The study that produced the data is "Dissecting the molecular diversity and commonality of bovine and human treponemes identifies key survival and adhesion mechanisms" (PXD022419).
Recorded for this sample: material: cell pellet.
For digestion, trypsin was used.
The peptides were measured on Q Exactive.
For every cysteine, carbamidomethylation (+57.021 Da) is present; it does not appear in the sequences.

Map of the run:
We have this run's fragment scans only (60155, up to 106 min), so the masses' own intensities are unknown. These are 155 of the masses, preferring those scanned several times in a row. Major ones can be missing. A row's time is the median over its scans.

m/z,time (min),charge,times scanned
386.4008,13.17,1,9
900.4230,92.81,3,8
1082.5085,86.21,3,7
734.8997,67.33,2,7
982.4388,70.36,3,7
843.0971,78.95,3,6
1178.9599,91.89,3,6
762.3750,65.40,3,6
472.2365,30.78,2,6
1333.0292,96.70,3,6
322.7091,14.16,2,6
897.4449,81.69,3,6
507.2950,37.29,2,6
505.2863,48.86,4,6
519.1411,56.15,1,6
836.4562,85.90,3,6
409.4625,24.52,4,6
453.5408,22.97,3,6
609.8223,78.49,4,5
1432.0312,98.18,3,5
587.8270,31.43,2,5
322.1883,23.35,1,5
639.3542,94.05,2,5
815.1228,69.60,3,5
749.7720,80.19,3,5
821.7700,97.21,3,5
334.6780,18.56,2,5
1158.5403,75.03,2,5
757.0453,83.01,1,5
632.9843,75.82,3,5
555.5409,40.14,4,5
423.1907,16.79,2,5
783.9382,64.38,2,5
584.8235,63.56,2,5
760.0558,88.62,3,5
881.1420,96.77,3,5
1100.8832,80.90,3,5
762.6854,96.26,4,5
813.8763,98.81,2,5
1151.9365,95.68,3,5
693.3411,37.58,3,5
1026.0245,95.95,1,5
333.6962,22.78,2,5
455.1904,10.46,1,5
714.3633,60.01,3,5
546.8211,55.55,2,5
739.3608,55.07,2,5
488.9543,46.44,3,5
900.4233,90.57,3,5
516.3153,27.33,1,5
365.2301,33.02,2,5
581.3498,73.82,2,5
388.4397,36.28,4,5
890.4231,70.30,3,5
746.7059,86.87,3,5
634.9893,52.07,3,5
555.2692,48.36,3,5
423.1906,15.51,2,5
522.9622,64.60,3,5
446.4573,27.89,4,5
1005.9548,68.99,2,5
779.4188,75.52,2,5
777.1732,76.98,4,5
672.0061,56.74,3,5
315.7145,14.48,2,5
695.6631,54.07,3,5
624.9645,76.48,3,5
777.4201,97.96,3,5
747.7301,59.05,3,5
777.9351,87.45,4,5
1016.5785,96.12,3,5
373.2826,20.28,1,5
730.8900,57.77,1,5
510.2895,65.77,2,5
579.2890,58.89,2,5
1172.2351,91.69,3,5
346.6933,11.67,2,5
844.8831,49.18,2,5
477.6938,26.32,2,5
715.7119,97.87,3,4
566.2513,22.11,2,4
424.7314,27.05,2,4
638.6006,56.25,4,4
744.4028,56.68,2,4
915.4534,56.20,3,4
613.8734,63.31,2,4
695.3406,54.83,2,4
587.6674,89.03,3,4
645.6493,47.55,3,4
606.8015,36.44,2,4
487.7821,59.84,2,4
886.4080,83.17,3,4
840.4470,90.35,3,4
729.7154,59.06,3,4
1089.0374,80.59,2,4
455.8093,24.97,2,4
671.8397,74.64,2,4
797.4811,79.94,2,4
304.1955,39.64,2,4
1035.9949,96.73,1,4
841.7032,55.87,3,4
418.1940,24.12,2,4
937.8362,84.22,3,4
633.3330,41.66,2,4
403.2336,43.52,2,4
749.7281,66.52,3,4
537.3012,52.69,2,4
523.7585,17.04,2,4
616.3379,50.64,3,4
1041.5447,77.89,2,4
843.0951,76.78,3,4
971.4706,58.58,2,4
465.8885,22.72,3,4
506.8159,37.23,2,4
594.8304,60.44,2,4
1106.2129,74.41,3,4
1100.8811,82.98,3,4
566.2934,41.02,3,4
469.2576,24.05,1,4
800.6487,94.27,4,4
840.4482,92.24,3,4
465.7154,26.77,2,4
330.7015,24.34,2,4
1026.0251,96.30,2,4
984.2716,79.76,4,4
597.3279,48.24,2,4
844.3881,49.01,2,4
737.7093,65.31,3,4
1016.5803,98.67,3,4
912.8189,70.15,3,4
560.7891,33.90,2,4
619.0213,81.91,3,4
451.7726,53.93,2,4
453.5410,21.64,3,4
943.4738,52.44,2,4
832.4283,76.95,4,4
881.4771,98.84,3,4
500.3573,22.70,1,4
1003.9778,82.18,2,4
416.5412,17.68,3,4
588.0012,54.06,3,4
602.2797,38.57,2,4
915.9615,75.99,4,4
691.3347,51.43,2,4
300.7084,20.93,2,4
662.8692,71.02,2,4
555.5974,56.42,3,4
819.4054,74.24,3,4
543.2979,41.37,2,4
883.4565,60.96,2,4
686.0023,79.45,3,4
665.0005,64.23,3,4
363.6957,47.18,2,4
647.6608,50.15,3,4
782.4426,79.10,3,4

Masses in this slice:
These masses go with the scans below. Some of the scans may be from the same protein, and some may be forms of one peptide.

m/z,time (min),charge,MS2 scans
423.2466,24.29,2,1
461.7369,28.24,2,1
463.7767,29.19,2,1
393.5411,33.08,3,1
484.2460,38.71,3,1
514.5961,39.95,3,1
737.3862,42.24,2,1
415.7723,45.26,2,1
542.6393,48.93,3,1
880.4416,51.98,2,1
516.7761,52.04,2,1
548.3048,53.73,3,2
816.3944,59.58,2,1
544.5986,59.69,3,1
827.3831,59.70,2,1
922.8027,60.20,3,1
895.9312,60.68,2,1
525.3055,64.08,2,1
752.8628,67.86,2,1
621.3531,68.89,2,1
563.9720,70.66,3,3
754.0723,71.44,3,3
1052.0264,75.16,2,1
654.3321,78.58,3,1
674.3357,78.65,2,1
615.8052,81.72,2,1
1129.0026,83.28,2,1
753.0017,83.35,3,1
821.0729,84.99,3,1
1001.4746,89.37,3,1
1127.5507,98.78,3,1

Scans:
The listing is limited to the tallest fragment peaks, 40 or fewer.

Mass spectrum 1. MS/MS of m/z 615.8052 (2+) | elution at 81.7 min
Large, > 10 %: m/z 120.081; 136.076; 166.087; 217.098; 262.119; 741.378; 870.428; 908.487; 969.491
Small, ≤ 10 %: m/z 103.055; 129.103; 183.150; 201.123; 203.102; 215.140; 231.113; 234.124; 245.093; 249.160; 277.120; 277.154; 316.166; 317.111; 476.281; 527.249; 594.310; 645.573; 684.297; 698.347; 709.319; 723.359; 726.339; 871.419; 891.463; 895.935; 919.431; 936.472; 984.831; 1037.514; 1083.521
Suggested sequence: FNVETLPLEF, carrying a sodium ion in place of a proton (+21.982 Da) at an undetermined site
How sure: 90%
Matched peaks: {"y1": 166.087, "y2": 317.111, "y4": 527.249, "y6": 741.378, "y7": 870.428, "y8": 969.491, "y9": 1083.521, "b2": 262.119, "b2-NH3": 245.093, "a2": 234.124, "internal TL": 215.140, "imm F": 120.081}

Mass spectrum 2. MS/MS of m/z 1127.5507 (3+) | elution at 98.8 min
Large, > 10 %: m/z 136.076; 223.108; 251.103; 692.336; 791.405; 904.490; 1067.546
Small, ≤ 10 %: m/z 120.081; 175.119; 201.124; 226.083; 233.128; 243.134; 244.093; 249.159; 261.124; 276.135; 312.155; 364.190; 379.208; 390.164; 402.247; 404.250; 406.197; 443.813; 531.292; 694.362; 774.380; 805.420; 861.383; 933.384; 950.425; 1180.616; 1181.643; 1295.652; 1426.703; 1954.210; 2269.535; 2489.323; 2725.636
Suggested sequence: SYLESISTEELFQLANEMDLYLPYELNR
How sure: 90%
Matched peaks: {"y1": 175.119, "y3": 402.247, "y4": 531.292, "y5": 694.362, "y6": 791.405, "y7": 904.490, "y8": 1067.546, "y9": 1180.616, "y10": 1295.652, "y11": 1426.703, "b2": 251.103, "b3": 364.190, "y6-NH3": 774.380, "a2": 223.108, "internal SI": 201.124, "internal NE-H2O": 226.083, "internal PY-CO": 233.128, "internal LE": 243.134, "internal NE": 244.093, "internal PY": 261.124, "internal FQ": 276.135, "internal PYE": 390.164, "internal YLE": 406.197, "imm F": 120.081, "imm Y": 136.076}

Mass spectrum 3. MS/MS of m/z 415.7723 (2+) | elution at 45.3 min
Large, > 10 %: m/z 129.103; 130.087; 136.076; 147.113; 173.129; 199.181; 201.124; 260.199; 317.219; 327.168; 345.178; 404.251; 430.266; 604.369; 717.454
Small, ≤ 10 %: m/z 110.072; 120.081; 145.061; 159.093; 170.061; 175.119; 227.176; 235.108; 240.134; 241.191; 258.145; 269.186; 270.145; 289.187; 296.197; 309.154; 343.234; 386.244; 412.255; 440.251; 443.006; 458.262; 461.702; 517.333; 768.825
Suggested sequence: IISLSGLK
How sure: 99%
Matched peaks: {"y1": 147.113, "y2": 260.199, "y3": 317.219, "y4": 404.251, "y5": 517.333, "y6": 604.369, "y7": 717.454, "b2": 227.176, "y1-H2O": 129.103, "y1-NH3": 130.087, "y4-H2O": 386.244, "b3-H2O": 296.197, "a2": 199.181, "internal SG": 145.061, "internal IS-CO": 173.129, "internal IS": 201.124, "internal LSG-H2O": 240.134, "internal LSG": 258.145, "internal SLSG": 345.178}

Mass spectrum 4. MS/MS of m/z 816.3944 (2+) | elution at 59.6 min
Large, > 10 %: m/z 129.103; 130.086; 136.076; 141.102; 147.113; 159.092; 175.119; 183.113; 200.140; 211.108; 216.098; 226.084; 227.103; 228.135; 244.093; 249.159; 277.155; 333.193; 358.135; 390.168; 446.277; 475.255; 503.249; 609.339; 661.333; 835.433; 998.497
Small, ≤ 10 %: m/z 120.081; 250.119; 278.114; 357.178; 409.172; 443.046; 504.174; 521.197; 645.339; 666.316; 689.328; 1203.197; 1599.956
Suggested sequence: INENYYPEYLWK
How sure: 99%
Matched peaks: {"y1": 147.113, "y2": 333.193, "y3": 446.277, "y4": 609.339, "y6": 835.433, "y7": 998.497, "b2": 228.135, "b3": 357.178, "y1-H2O": 129.103, "y1-NH3": 130.086, "b2-NH3": 211.108, "a2": 200.140, "internal NE-CO": 216.098, "internal NE-H2O": 226.084, "internal PE": 227.103, "internal NE": 244.093, "internal YL-CO": 249.159, "internal NY-CO": 250.119, "internal YL": 277.155, "internal NY": 278.114, "internal NEN": 358.135, "internal YPE": 390.168, "internal PEYL": 503.249, "internal NENY": 521.197, "internal PEYLW": 689.328, "imm Y": 136.076, "imm W": 159.092}

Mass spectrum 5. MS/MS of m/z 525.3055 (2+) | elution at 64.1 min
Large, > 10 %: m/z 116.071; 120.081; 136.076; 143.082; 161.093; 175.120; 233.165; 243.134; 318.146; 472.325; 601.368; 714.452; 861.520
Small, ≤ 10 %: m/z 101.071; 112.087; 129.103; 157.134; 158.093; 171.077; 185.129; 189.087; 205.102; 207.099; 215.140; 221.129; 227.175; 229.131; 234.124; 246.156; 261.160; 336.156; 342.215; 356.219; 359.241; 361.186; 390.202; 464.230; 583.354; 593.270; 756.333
Suggested sequence: STFLEILAR
How sure: 99%
Matched peaks: {"y1": 175.120, "y2": 246.156, "y3": 359.241, "y4": 472.325, "y5": 601.368, "y6": 714.452, "y7": 861.520, "b2": 189.087, "b3": 336.156, "y1-NH3": 158.093, "y2-NH3": 229.131, "y3-NH3": 342.215, "y5-H2O": 583.354, "b2-H2O": 171.077, "b3-H2O": 318.146, "a2": 161.093, "internal LA-CO": 157.134, "internal LA": 185.129, "internal LE-CO": 215.140, "internal IL": 227.175, "internal FL-CO": 233.165, "internal LE": 243.134, "internal FL": 261.160, "internal LEI": 356.219, "internal FLE": 390.202, "imm R-NH3": 112.087, "imm F": 120.081}
Probable second peptide in the scan: NFVDQVIYEGTMR/3 at m/z 524.59, with b3 361.186, y4 464.230, y5 593.270, y6 756.333

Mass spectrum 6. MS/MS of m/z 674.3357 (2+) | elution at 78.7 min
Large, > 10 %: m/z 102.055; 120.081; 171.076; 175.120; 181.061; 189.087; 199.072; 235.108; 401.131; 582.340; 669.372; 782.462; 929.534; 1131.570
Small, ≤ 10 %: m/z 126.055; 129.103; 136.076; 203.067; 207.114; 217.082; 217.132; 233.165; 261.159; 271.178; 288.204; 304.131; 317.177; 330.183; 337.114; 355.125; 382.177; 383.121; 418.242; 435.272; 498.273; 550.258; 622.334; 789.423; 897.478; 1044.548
Suggested sequence: ESSDFISFFLR
How sure: 99%
Matched peaks: {"y1": 175.120, "y2": 288.204, "y3": 435.272, "y4": 582.340, "y5": 669.372, "y6": 782.462, "y7": 929.534, "y8": 1044.548, "b2": 217.082, "y2-NH3": 271.178, "y3-NH3": 418.242, "b2-H2O": 199.072, "b4-H2O": 401.131, "a1": 102.055, "a2": 189.087, "internal SD": 203.067, "internal SF-CO": 207.114, "internal FI-CO": 233.165, "internal SF": 235.108, "internal FI": 261.159, "internal SFF": 382.177, "imm F": 120.081}

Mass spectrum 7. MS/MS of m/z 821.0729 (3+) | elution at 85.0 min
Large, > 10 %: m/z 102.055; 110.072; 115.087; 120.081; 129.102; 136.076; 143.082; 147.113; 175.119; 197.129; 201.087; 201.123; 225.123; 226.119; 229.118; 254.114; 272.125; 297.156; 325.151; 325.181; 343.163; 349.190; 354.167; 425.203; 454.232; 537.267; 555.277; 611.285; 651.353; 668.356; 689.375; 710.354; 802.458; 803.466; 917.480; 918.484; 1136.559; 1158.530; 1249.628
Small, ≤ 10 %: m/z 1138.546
Suggested sequence: (pyro)-QIEAVGIHDETLLDYAVFDAMK
How sure: 90%
Matched peaks: {"y1": 147.113, "y3": 349.190, "y5": 611.285, "y6": 710.354, "b2": 225.123, "b3": 354.167, "b4": 425.203, "y1-H2O": 129.102, "a2": 197.129, "imm E": 102.055, "imm H": 110.072, "imm F": 120.081, "imm Y": 136.076}

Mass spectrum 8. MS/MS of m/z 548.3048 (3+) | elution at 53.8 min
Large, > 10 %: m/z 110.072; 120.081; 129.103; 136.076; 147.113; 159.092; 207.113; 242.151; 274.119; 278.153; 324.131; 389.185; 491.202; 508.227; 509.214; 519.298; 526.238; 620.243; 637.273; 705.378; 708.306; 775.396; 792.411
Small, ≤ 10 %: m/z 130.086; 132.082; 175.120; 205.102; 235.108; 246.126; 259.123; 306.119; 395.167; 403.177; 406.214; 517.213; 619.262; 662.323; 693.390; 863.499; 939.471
Suggested sequence: no peptide assigned

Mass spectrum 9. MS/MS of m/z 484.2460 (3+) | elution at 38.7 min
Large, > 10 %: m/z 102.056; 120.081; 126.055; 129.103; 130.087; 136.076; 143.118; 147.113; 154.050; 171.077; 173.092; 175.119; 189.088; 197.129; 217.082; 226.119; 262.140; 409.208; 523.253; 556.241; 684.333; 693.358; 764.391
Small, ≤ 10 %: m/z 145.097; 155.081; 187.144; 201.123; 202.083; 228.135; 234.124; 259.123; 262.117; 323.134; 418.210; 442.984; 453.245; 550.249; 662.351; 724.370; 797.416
Suggested sequence: SENDKLAGINFDK
How sure: 99%
Matched peaks: {"y1": 147.113, "y2": 262.140, "y3": 409.208, "y4": 523.253, "y6": 693.358, "y7": 764.391, "b2": 217.082, "y1-H2O": 129.103, "y1-NH3": 130.087, "b5-H2O": 556.241, "a2": 189.088, "imm E": 102.056, "imm F": 120.081}

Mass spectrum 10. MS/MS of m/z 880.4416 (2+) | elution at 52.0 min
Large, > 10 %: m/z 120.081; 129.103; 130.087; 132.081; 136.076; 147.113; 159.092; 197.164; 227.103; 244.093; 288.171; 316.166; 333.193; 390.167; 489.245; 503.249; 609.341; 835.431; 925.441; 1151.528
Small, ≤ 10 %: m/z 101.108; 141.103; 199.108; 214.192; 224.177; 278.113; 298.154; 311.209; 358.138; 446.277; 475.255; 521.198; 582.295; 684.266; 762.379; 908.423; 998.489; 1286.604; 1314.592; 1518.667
Against scan 4, the neutral mass is about 128.09 Da heavier. Recurring here: that scan's y1, y2, y3, y4, y6 and y7.
Suggested sequence: KINENYYPEYLWK
How sure: 99%
Matched peaks: {"y1": 147.113, "y2": 333.193, "y3": 446.277, "y4": 609.341, "y6": 835.431, "y7": 998.489, "y11": 1518.667, "b6": 762.379, "b7": 925.441, "b9": 1151.528, "b10": 1314.592, "y1-H2O": 129.103, "y1-NH3": 130.087, "y2-NH3": 316.166, "b2-H2O": 224.177, "b5-NH3": 582.295, "b7-NH3": 908.423, "a1": 101.108, "a2": 214.192, "a10": 1286.604, "internal PE-CO": 199.108, "internal PE": 227.103, "internal NE": 244.093, "internal NY": 278.113, "internal NEN": 358.138, "internal YPE": 390.167, "internal PEYL": 503.249, "internal NENY": 521.198, "imm Y": 136.076, "imm W": 159.092}

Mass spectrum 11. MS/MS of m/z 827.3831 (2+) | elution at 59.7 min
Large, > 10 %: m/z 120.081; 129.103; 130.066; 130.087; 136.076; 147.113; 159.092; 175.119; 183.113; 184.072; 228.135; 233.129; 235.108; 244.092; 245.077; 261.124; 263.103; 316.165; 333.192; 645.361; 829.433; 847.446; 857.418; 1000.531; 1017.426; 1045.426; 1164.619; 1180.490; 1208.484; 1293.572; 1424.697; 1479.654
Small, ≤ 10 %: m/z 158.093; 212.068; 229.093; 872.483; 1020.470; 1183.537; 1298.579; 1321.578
Compared with scan 4, the neutral mass is about 21.98 Da heavier. The peaks in common include scan 4's b2, y1 and y2. Shifted by that mass: that scan's y6 to 857.418.
Suggested sequence: INENYYPEYLWK plus a sodium ion in place of a proton (+21.982 Da), site not determined
How sure: 90%
Matched peaks: {"y1": 147.113, "y2": 333.192, "y6": 857.418, "y8": 1183.537, "b2": 228.135, "b8": 1045.426, "b9": 1208.484, "b10": 1321.578, "y1-H2O": 129.103, "y1-NH3": 130.087, "y2-NH3": 316.165, "a8": 1017.426, "a9": 1180.490, "a10": 1293.572, "internal YP-CO": 233.129, "internal NE": 244.092, "internal YP": 261.124, "imm Y": 136.076, "imm W": 159.092}

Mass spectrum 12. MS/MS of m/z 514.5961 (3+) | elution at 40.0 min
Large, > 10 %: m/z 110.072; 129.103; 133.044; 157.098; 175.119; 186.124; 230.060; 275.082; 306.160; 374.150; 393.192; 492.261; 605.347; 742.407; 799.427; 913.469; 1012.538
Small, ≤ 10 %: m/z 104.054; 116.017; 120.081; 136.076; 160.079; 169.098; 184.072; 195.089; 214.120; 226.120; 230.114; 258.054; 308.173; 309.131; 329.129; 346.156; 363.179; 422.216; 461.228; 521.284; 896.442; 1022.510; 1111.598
Suggested sequence: GVCNVVNGHLVSMR
How sure: 99%
Matched peaks: {"y1": 175.119, "y2": 306.160, "y3": 393.192, "y4": 492.261, "y5": 605.347, "y6": 742.407, "y7": 799.427, "y8": 913.469, "y9": 1012.538, "y10": 1111.598, "b2": 157.098, "y8-NH3": 896.442, "a2": 129.103, "internal NV-CO": 186.124, "internal GH": 195.089, "internal NV": 214.120, "internal CN": 275.082, "internal GHL": 308.173, "internal NGH": 309.131, "internal VCN": 374.150, "internal NGHL": 422.216, "imm M": 104.054, "imm H": 110.072, "imm C(cam)": 133.044}

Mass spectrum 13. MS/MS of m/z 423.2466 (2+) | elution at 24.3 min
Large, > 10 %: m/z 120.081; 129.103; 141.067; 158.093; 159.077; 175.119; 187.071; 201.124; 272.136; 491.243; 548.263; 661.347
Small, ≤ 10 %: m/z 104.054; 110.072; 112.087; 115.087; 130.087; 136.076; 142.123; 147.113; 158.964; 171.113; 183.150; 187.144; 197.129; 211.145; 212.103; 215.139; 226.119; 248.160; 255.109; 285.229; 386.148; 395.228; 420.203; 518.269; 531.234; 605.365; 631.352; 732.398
Suggested sequence: ITLANGTR
How sure: 99%
Matched peaks: {"y1": 175.119, "y5": 518.269, "y6": 631.352, "y7": 732.398, "b2": 215.139, "y1-NH3": 158.093, "b2-H2O": 197.129, "a2": 187.144, "imm R-NH3": 112.087}
Probable second peptide in the scan: ADIGAMNR/2 at m/z 424.21, with b2 187.071, y3 420.203, y4 491.243, y5 548.263, y6 661.347

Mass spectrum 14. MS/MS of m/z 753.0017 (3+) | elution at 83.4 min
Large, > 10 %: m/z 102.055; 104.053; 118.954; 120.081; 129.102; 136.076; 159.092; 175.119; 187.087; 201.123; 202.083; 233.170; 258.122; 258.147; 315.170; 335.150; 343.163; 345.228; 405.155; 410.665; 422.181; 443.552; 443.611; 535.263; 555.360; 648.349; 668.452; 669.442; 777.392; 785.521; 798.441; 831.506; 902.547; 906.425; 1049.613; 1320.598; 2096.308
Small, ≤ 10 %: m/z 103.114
Suggested sequence: AWGVSNFDIDDMEELLSCR
How sure: 90%
Matched peaks: {"y1": 175.119, "y2": 335.150, "y3": 422.181, "y4": 535.263, "y5": 648.349, "y6": 777.392, "y7": 906.425, "b2": 258.122, "y3-NH3": 405.155, "internal LS": 201.123, "internal SN": 202.083, "imm E": 102.055, "imm M": 104.053, "imm F": 120.081, "imm W": 159.092}

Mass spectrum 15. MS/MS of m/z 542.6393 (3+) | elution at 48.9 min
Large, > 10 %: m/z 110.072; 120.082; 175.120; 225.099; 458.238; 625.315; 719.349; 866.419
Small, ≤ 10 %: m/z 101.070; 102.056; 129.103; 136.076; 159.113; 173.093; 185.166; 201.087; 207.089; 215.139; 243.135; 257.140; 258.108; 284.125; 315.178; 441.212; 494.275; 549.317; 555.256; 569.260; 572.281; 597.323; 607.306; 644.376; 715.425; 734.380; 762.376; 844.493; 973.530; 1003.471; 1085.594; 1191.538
Suggested sequence: AEQLVGEAINAINRK
How sure: 60%
Alternative assignments: something else (confidence 40%)
Matched peaks: {"y6": 715.425, "y10": 1085.594, "b2": 201.087, "y1-H2O": 129.103, "a2": 173.093, "imm Q": 101.070, "imm E": 102.056}
Probable second peptide in the scan: HSVIGMHFFNPADR/3 at m/z 543.27, with y1 175.120, b2 225.099, y4 458.238, b5 494.275, y5 572.281, b6 625.315, y6 719.349, b7 762.376, y7 866.419, y8 1003.471, y10 1191.538

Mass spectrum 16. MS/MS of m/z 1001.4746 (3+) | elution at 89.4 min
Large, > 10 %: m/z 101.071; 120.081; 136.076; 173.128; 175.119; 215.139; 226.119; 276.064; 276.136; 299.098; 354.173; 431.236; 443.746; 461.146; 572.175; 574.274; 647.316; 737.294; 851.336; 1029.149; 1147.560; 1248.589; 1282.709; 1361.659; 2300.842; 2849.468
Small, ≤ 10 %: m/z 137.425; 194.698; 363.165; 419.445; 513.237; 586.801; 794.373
Suggested sequence: N(deam)CNAQYVFQSLDSLLTPQQFSEAANR
How sure: 85%
Alternative assignments: NCN(deam)AQYVFQSLDSLLTPQQFSEAANR (confidence 5%)
The doubt is over which residue is modified.
Matched peaks (top candidate): {"y1": 175.119, "y4": 431.236, "y6": 647.316, "y7": 794.373, "y10": 1147.560, "y10²⁺": 574.274, "y11": 1248.589, "y12": 1361.659, "b2": 276.064, "b4": 461.146, "b7": 851.336, "b5-NH3": 572.175, "internal LT": 215.139, "internal PQ": 226.119, "internal FQ": 276.136, "internal AQY": 363.165, "imm Q": 101.071, "imm F": 120.081, "imm Y": 136.076}

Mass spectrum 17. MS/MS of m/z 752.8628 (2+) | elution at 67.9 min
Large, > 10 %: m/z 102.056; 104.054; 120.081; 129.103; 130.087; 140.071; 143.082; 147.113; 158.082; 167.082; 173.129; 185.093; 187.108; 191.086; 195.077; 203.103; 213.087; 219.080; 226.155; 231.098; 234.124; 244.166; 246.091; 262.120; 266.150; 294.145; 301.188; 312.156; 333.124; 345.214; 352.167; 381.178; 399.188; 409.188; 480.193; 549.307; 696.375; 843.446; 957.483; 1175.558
Suggested sequence: ETVSMNFFGFTPK
How sure: 99%
Matched peaks: {"y1": 147.113, "y2": 244.166, "y3": 345.214, "y5": 549.307, "y6": 696.375, "y7": 843.446, "y8": 957.483, "y10": 1175.558, "b2": 231.098, "y1-H2O": 129.103, "y1-NH3": 130.087, "y2-H2O": 226.155, "b2-H2O": 213.087, "b3-H2O": 312.156, "b4-H2O": 399.188, "a1": 102.056, "a2": 203.103, "internal VS": 187.108, "internal SM-CO": 191.086, "internal SM": 219.080, "internal NF-CO": 234.124, "internal MN": 246.091, "internal NF": 262.120, "internal SMN": 333.124, "internal FFG": 352.167, "internal NFF": 409.188, "internal SMNF": 480.193, "imm M": 104.054, "imm F": 120.081}

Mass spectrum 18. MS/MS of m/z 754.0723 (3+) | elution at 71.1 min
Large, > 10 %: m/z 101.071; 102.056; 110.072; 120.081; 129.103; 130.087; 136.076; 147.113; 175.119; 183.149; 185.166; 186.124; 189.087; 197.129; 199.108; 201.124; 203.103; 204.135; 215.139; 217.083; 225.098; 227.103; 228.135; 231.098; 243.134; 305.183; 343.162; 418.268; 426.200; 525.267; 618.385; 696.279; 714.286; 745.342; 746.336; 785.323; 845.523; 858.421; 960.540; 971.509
Suggested sequence: TEGAKEEIISEIDGGITVLTGK
How sure: 99%
Matched peaks: {"y1": 147.113, "y2": 204.135, "y3": 305.183, "y4": 418.268, "y6": 618.385, "y10": 960.540, "b2": 231.098, "b7": 745.342, "b8": 858.421, "b9": 971.509, "y1-H2O": 129.103, "y1-NH3": 130.087, "y2-H2O": 186.124, "y4-NH3²⁺": 201.124, "a2": 203.103, "internal SE-CO": 189.087, "internal IT-H2O": 197.129, "internal IT": 215.139, "internal SE": 217.083, "internal GGI": 228.135, "internal EI": 243.134, "internal IDGG": 343.162, "imm E": 102.056}

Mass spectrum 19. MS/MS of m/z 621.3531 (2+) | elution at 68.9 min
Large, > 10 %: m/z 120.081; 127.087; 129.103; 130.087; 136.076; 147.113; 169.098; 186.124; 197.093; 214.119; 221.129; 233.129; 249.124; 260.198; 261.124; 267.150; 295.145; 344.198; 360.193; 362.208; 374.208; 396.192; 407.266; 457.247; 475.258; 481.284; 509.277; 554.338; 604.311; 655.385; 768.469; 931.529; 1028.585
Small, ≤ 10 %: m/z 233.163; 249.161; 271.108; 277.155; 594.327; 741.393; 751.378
Suggested sequence: VNPYLTFFIK
How sure: 99%
Matched peaks: {"y1": 147.113, "y2": 260.198, "y3": 407.266, "y4": 554.338, "y5": 655.385, "y6": 768.469, "y7": 931.529, "y8": 1028.585, "b2": 214.119, "y1-H2O": 129.103, "y1-NH3": 130.087, "b2-NH3": 197.093, "a2": 186.124, "internal TF-CO": 221.129, "internal PY-CO": 233.129, "internal TF": 249.124, "internal YL-CO": 249.161, "internal PY": 261.124, "internal FF-CO": 267.150, "internal YL": 277.155, "internal FF": 295.145, "internal LTF-H2O": 344.198, "internal LTF": 362.208, "internal PYL": 374.208, "internal TFF": 396.192, "internal PYLT": 475.258, "internal LTFF": 509.277, "imm F": 120.081, "imm Y": 136.076}

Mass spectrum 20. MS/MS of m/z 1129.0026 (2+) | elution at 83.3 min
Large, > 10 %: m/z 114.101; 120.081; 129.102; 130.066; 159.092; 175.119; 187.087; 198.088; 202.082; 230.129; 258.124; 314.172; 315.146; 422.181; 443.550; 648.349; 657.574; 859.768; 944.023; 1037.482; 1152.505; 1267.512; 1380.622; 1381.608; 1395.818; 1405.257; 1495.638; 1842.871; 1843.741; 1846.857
Same neutral mass as scan 14, at another charge and at about the same time. Recurring here: scan 14's b2, y1, y3 and y5.
Suggested sequence: AWGVSNFDIDDMEELLSCR
How sure: 99%
Matched peaks: {"y1": 175.119, "y3": 422.181, "y5": 648.349, "y8": 1037.482, "y9": 1152.505, "y10": 1267.512, "y11": 1380.622, "y12": 1495.638, "b2": 258.124, "b3": 315.146, "a2": 230.129, "internal SN": 202.082, "imm F": 120.081, "imm W": 159.092}

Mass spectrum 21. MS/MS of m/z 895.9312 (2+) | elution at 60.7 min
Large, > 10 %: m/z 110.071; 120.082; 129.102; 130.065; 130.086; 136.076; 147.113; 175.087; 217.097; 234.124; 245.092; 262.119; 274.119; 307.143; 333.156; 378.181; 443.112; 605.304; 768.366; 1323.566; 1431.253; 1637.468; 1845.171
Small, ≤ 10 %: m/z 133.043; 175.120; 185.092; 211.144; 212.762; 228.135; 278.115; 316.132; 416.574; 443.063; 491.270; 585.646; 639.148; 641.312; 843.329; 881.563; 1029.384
Suggested sequence: NFASTNFLQYNLACK
How sure: 99%
Matched peaks: {"y1": 147.113, "y2": 307.143, "y3": 378.181, "y4": 491.270, "y5": 605.304, "y6": 768.366, "b2": 262.119, "b3": 333.156, "y1-H2O": 129.102, "y1-NH3": 130.086, "b2-NH3": 245.092, "b3-NH3": 316.132, "a2": 234.124, "internal NL": 228.135, "internal YN": 278.115, "imm F": 120.082, "imm C(cam)": 133.043, "imm Y": 136.076}

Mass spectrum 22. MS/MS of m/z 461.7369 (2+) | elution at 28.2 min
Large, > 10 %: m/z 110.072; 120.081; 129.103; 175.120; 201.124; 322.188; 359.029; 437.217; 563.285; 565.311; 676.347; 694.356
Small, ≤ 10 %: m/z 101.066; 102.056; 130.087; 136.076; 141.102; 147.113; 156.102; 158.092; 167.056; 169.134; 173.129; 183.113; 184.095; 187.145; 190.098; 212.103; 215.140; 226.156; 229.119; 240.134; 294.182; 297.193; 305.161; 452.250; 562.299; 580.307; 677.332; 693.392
Suggested sequence: DIEKDFR
How sure: 99%
Matched peaks: {"y1": 175.120, "y2": 322.188, "y3": 437.217, "y4": 565.311, "y5": 694.356, "b2": 229.119, "y1-NH3": 158.092, "y2-NH3": 305.161, "y5-H2O": 676.347, "y5-NH3": 677.332, "a2": 201.124, "imm E": 102.056, "imm F": 120.081}

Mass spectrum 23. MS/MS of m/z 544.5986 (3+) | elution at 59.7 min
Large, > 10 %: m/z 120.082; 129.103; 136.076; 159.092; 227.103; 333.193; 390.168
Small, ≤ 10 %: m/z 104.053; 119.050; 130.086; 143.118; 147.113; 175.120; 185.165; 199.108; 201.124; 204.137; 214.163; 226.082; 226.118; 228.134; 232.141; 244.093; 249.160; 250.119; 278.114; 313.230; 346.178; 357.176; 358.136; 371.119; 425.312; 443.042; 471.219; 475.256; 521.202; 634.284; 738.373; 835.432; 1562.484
Same neutral mass as scan 4, at another charge and at about the same time. The peaks in common include that scan's b2, b3, y1, y2 and y6.
Suggested sequence: INENYYPEYLWK
How sure: 99%
Matched peaks: {"y1": 147.113, "y2": 333.193, "y5": 738.373, "y6": 835.432, "b2": 228.134, "b3": 357.176, "b4": 471.219, "b5": 634.284, "y1-H2O": 129.103, "y1-NH3": 130.086, "internal PE-CO": 199.108, "internal NE-H2O": 226.082, "internal PE": 227.103, "internal NE": 244.093, "internal NY-CO": 250.119, "internal NY": 278.114, "internal NEN": 358.136, "internal YPE": 390.168, "internal NENY": 521.202, "imm Y": 136.076, "imm W": 159.092}

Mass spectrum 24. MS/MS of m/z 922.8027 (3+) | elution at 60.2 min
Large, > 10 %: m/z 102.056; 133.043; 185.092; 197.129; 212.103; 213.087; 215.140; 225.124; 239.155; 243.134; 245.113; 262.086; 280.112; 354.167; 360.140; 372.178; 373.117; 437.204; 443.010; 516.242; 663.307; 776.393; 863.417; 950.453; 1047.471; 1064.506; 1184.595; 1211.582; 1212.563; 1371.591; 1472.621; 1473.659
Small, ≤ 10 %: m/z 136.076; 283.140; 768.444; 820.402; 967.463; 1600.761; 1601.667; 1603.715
Suggested sequence: QAASEKAECLLPNAVGEMVHAGVGSIK
How sure: 60%
Alternative assignments: something else (confidence 40%)
Matched peaks: {"y8": 768.444, "y12": 1184.595, "b16²⁺": 820.402, "b18²⁺": 950.453, "imm E": 102.056, "imm C(cam)": 133.043}
Probable second peptide in the scan: ELETCFNSSLFRDPE/2 at m/z 922.41, with b2 243.134, y2 245.113, y3 360.140, b3 372.178, y4 516.242, y5 663.307, y6 776.393, y9 1064.506, y11 1371.591

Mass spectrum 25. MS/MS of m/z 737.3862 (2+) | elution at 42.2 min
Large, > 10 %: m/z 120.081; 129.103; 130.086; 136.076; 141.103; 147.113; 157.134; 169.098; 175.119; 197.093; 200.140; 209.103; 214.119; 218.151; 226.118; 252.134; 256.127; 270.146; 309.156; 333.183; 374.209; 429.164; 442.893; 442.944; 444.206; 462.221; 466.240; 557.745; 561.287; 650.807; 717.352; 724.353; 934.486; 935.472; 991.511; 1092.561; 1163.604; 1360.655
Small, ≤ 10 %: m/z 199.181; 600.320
Suggested sequence: VNPATGPLYVEDAK
How sure: 99%
Matched peaks: {"y1": 147.113, "y2": 218.151, "y4": 462.221, "y5": 561.287, "y6": 724.353, "y8": 934.486, "y9": 991.511, "y10": 1092.561, "y11": 1163.604, "b2": 214.119, "y1-H2O": 129.103, "y1-NH3": 130.086, "y2-H2O": 200.140, "y4-H2O": 444.206, "b2-NH3": 197.093, "internal PA-CO": 141.103, "internal PA": 169.098, "internal PAT-H2O": 252.134, "internal PAT": 270.146, "internal PLY": 374.209, "internal PLYVED": 717.352, "imm Y": 136.076}

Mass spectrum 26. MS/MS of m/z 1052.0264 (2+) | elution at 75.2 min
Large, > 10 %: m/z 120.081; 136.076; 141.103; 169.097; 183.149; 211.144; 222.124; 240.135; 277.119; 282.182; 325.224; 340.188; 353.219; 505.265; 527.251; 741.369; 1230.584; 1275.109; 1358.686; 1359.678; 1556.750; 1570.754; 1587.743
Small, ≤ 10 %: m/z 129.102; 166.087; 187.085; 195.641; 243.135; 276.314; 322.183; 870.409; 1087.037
Against scan 1, this peptide measures about 872.44 Da heavier. Shared peaks include that scan's y1, y4, y6 and y7.
Suggested sequence: APALYNDKFNVETLPLEF with a sodium ion in place of a proton (+21.982 Da) (unlocalised)
How sure: 90%
Matched peaks: {"y1": 166.087, "y4": 527.251, "y6": 741.369, "y7": 870.409, "y10": 1230.584, "y11": 1358.686, "y13": 1587.743, "b2": 169.097, "b3": 240.135, "b4": 353.219, "y13-NH3": 1570.754, "b3-H2O": 222.124, "a2": 141.103, "a4": 325.224, "internal LP-CO": 183.149, "internal LP": 211.144, "internal PAL": 282.182, "imm F": 120.081, "imm Y": 136.076, "y11 M+1": 1359.678}

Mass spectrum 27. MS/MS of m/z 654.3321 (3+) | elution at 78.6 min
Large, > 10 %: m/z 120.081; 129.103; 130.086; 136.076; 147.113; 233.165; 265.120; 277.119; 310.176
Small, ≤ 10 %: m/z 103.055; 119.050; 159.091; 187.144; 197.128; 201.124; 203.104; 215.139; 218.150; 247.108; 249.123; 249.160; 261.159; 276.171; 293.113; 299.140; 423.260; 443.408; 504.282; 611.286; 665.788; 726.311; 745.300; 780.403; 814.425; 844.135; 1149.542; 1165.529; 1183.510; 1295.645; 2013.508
Suggested sequence: IFEYLDGYFKDFIYK
How sure: 75%
Alternative assignments: something else (confidence 25%)
Matched peaks: {"y1": 147.113, "y2": 310.176, "y3": 423.260, "y10": 1295.645, "b2": 261.159, "y1-H2O": 129.103, "y1-NH3": 130.086, "a2": 233.165, "internal FE-CO": 249.123, "internal EY-CO": 265.120, "internal FK": 276.171, "internal FE": 277.119, "internal EY": 293.113, "internal KDFI": 504.282, "imm F": 120.081, "imm Y": 136.076}

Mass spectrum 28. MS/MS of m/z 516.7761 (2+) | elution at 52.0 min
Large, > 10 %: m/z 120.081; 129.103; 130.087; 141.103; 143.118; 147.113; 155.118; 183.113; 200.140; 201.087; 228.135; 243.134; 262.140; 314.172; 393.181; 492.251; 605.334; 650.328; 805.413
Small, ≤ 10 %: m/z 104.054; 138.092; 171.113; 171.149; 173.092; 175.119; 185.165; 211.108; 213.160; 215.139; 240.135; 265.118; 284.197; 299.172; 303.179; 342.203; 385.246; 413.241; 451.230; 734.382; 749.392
Suggested sequence: NLAELVMDK
How sure: 99%
Matched peaks: {"y1": 147.113, "y2": 262.140, "y3": 393.181, "y4": 492.251, "y5": 605.334, "y6": 734.382, "y7": 805.413, "b2": 228.135, "b3": 299.172, "y1-H2O": 129.103, "y1-NH3": 130.087, "b2-NH3": 211.108, "a2": 200.140, "internal AE-CO": 173.092, "internal LV-CO": 185.165, "internal AE": 201.087, "internal LV": 213.160, "internal EL-CO": 215.139, "internal EL": 243.134, "internal LAE": 314.172, "internal ELV": 342.203, "internal AELV": 413.241, "imm M": 104.054}

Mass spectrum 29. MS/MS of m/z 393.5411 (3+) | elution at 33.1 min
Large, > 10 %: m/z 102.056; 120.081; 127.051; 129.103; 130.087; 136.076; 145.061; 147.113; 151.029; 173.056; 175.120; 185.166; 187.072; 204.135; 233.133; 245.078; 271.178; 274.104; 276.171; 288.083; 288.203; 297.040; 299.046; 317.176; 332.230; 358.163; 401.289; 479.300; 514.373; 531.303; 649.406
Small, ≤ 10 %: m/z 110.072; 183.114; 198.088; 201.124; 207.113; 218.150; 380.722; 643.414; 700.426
Suggested sequence: IDGDEGIFKGK
How sure: 99%
Matched peaks: {"y1": 147.113, "y2": 204.135, "y3": 332.230, "y4": 479.300, "y6": 649.406, "y1-H2O": 129.103, "y1-NH3": 130.087, "y7-H2O²⁺": 380.722, "a2": 201.124, "internal DGD": 288.083, "imm E": 102.056, "imm F": 120.081}

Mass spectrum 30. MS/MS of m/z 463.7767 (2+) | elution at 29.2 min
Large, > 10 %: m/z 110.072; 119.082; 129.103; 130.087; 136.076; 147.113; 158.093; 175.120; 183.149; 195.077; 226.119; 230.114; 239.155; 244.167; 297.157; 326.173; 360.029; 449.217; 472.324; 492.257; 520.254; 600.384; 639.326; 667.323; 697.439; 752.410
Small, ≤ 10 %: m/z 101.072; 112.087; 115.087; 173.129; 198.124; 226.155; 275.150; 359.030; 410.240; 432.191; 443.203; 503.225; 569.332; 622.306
Suggested sequence: no peptide assigned

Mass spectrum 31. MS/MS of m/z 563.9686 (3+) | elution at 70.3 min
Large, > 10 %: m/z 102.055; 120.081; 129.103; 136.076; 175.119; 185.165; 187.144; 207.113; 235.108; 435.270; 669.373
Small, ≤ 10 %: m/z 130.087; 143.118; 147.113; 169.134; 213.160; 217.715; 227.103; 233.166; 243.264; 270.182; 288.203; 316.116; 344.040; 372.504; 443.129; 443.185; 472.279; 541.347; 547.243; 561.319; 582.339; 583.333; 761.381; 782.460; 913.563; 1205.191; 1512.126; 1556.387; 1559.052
Against scan 6, this peptide measures about 342.23 Da heavier. The peaks in common include scan 6's y1, y2, y3, y4, y5 and y6.
Suggested sequence: TIKESSDFISFFLR
How sure: 99%
Matched peaks: {"y1": 175.119, "y2": 288.203, "y3": 435.270, "y4": 582.339, "y5": 669.373, "y6": 782.460, "b4": 472.279, "b7": 761.381, "a2": 187.144, "internal SF-CO": 207.113, "internal SF": 235.108, "imm E": 102.055, "imm F": 120.081}

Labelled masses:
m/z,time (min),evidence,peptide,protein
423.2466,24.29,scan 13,ITLANGTR,Aldo/keto reductase (A0A0B7GYV5)
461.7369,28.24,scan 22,DIEKDFR,Nucleotidyl transferase domain-containing protein (A0A0B7GYW3)
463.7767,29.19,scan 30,unassigned,-
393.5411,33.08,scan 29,IDGDEGIFKGK,Acetamidase/Formamidase family protein (A0A0B7H1Q4)
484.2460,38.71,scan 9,SENDKLAGINFDK,Acetamidase/Formamidase family protein (A0A0B7H1Q4)
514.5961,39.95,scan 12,GVCNVVNGHLVSMR,Nucleotidyl transferase domain-containing protein (A0A0B7GYW3)
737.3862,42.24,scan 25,VNPATGPLYVEDAK,Acetamidase/Formamidase family protein (A0A0B7H1Q4)
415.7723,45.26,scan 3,IISLSGLK,DUF4912 domain-containing protein (A0A0B7GQR7)
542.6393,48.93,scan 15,AEQLVGEAINAINRK (uncertain),"Aldo/keto reductase (A0A0B7GYV5), if the peptide is right"
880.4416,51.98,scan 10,KINENYYPEYLWK,Nucleotidyl transferase domain-containing protein (A0A0B7GYW3)
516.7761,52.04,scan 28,NLAELVMDK,Acetamidase/Formamidase family protein (A0A0B7H1Q4)
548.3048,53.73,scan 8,unassigned,-
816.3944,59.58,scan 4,INENYYPEYLWK,Nucleotidyl transferase domain-containing protein (A0A0B7GYW3)
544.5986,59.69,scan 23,INENYYPEYLWK,Nucleotidyl transferase domain-containing protein (A0A0B7GYW3)
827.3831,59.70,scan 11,INENYYPEYLWK + a sodium ion in place of a proton (+21.982 Da) (site open),Nucleotidyl transferase domain-containing protein (A0A0B7GYW3)
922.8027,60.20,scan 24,QAASEKAECLLPNAVGEMVHAGVGSIK (uncertain),"Nucleotidyl transferase domain-containing protein (A0A0B7GYW3), if the peptide is right"
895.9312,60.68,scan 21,NFASTNFLQYNLACK,Uncharacterized protein (A0A0B7GWF0)
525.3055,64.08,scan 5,STFLEILAR,Uncharacterized protein (A0A0B7GWF0)
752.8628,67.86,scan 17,ETVSMNFFGFTPK,Nucleotidyl transferase domain-containing protein (A0A0B7GYW3)
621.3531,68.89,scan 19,VNPYLTFFIK,DUF2846 domain-containing protein (A0A0B7GV89)
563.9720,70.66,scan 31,TIKESSDFISFFLR,DUF4912 domain-containing protein (A0A0B7GQR7)
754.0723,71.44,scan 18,TEGAKEEIISEIDGGITVLTGK,Nucleotidyl transferase domain-containing protein (A0A0B7GYW3)
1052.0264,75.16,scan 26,"APALYNDKFNVETLPLEF and a sodium ion in place of a proton (+21.982 Da), position not fixed by the fragments",DUF2846 domain-containing protein (A0A0B7GV89)
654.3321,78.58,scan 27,IFEYLDGYFKDFIYK (uncertain),"Nucleotidyl transferase domain-containing protein (A0A0B7GYW3), if the peptide is right"
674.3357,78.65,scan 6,ESSDFISFFLR,DUF4912 domain-containing protein (A0A0B7GQR7)
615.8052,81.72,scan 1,"FNVETLPLEF and a sodium ion in place of a proton (+21.982 Da), position not fixed by the fragments",DUF2846 domain-containing protein (A0A0B7GV89)
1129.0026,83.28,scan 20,AWGVSNFDIDDMEELLSCR,Aldo/keto reductase (A0A0B7GYV5)
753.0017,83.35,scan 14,AWGVSNFDIDDMEELLSCR,Aldo/keto reductase (A0A0B7GYV5)
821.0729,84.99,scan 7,(pyro)-QIEAVGIHDETLLDYAVFDAMK,Nucleotidyl transferase domain-containing protein (A0A0B7GYW3)
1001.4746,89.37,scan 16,N(deam)CNAQYVFQSLDSLLTPQQFSEAANR (site uncertain),Nucleotidyl transferase domain-containing protein (A0A0B7GYW3)
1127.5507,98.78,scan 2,SYLESISTEELFQLANEMDLYLPYELNR,DUF4912 domain-containing protein (A0A0B7GQR7)

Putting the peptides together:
- Scans 1, 19 and 26: 3 peptides of DUF2846 domain-containing protein (FUT82_07675, A0A0B7GV89, Treponema phagedenis). These scans cover residues 97-106 and 131-148 of its 148 residues.
- Scans 2, 3, 6 and 31: 4 peptides of DUF4912 domain-containing protein (FUT82_06125, A0A0B7GQR7, Treponema phagedenis). These scans cover residues 6-33, 97-110 and 190-197 of its 212 residues.
- Scans 4, 7, 10, 11, 12, 16, 17, 18, 22 and 23: 8 peptides of Nucleotidyl transferase domain-containing protein (FUT82_15020, A0A0B7GYW3, Treponema phagedenis). These scans cover residues 21-42, 55-61, 71-96, 168-181, 190-224 and 293-305 of its 305 residues. Scans 24 and 27 may belong here too.
- Scans 5 and 21: 2 peptides of Uncharacterized protein (FUT82_00345, A0A0B7GWF0, Treponema phagedenis). These scans cover residues 10-24 and 55-63 of its 232 residues.
- Scans 9, 25, 28 and 29: 4 peptides of Acetamidase/Formamidase family protein (TPHV1_70023, A0A0B7H1Q4, Treponema phagedenis). These scans cover residues 42-68, 111-121 and 242-250 of its 290 residues.
- Scans 13, 14 and 20: 2 peptides of Aldo/keto reductase (FUT82_00960, A0A0B7GYV5, Treponema phagedenis). These scans cover residues 5-12 and 138-156 of its 284 residues. Scan 15 may belong here too.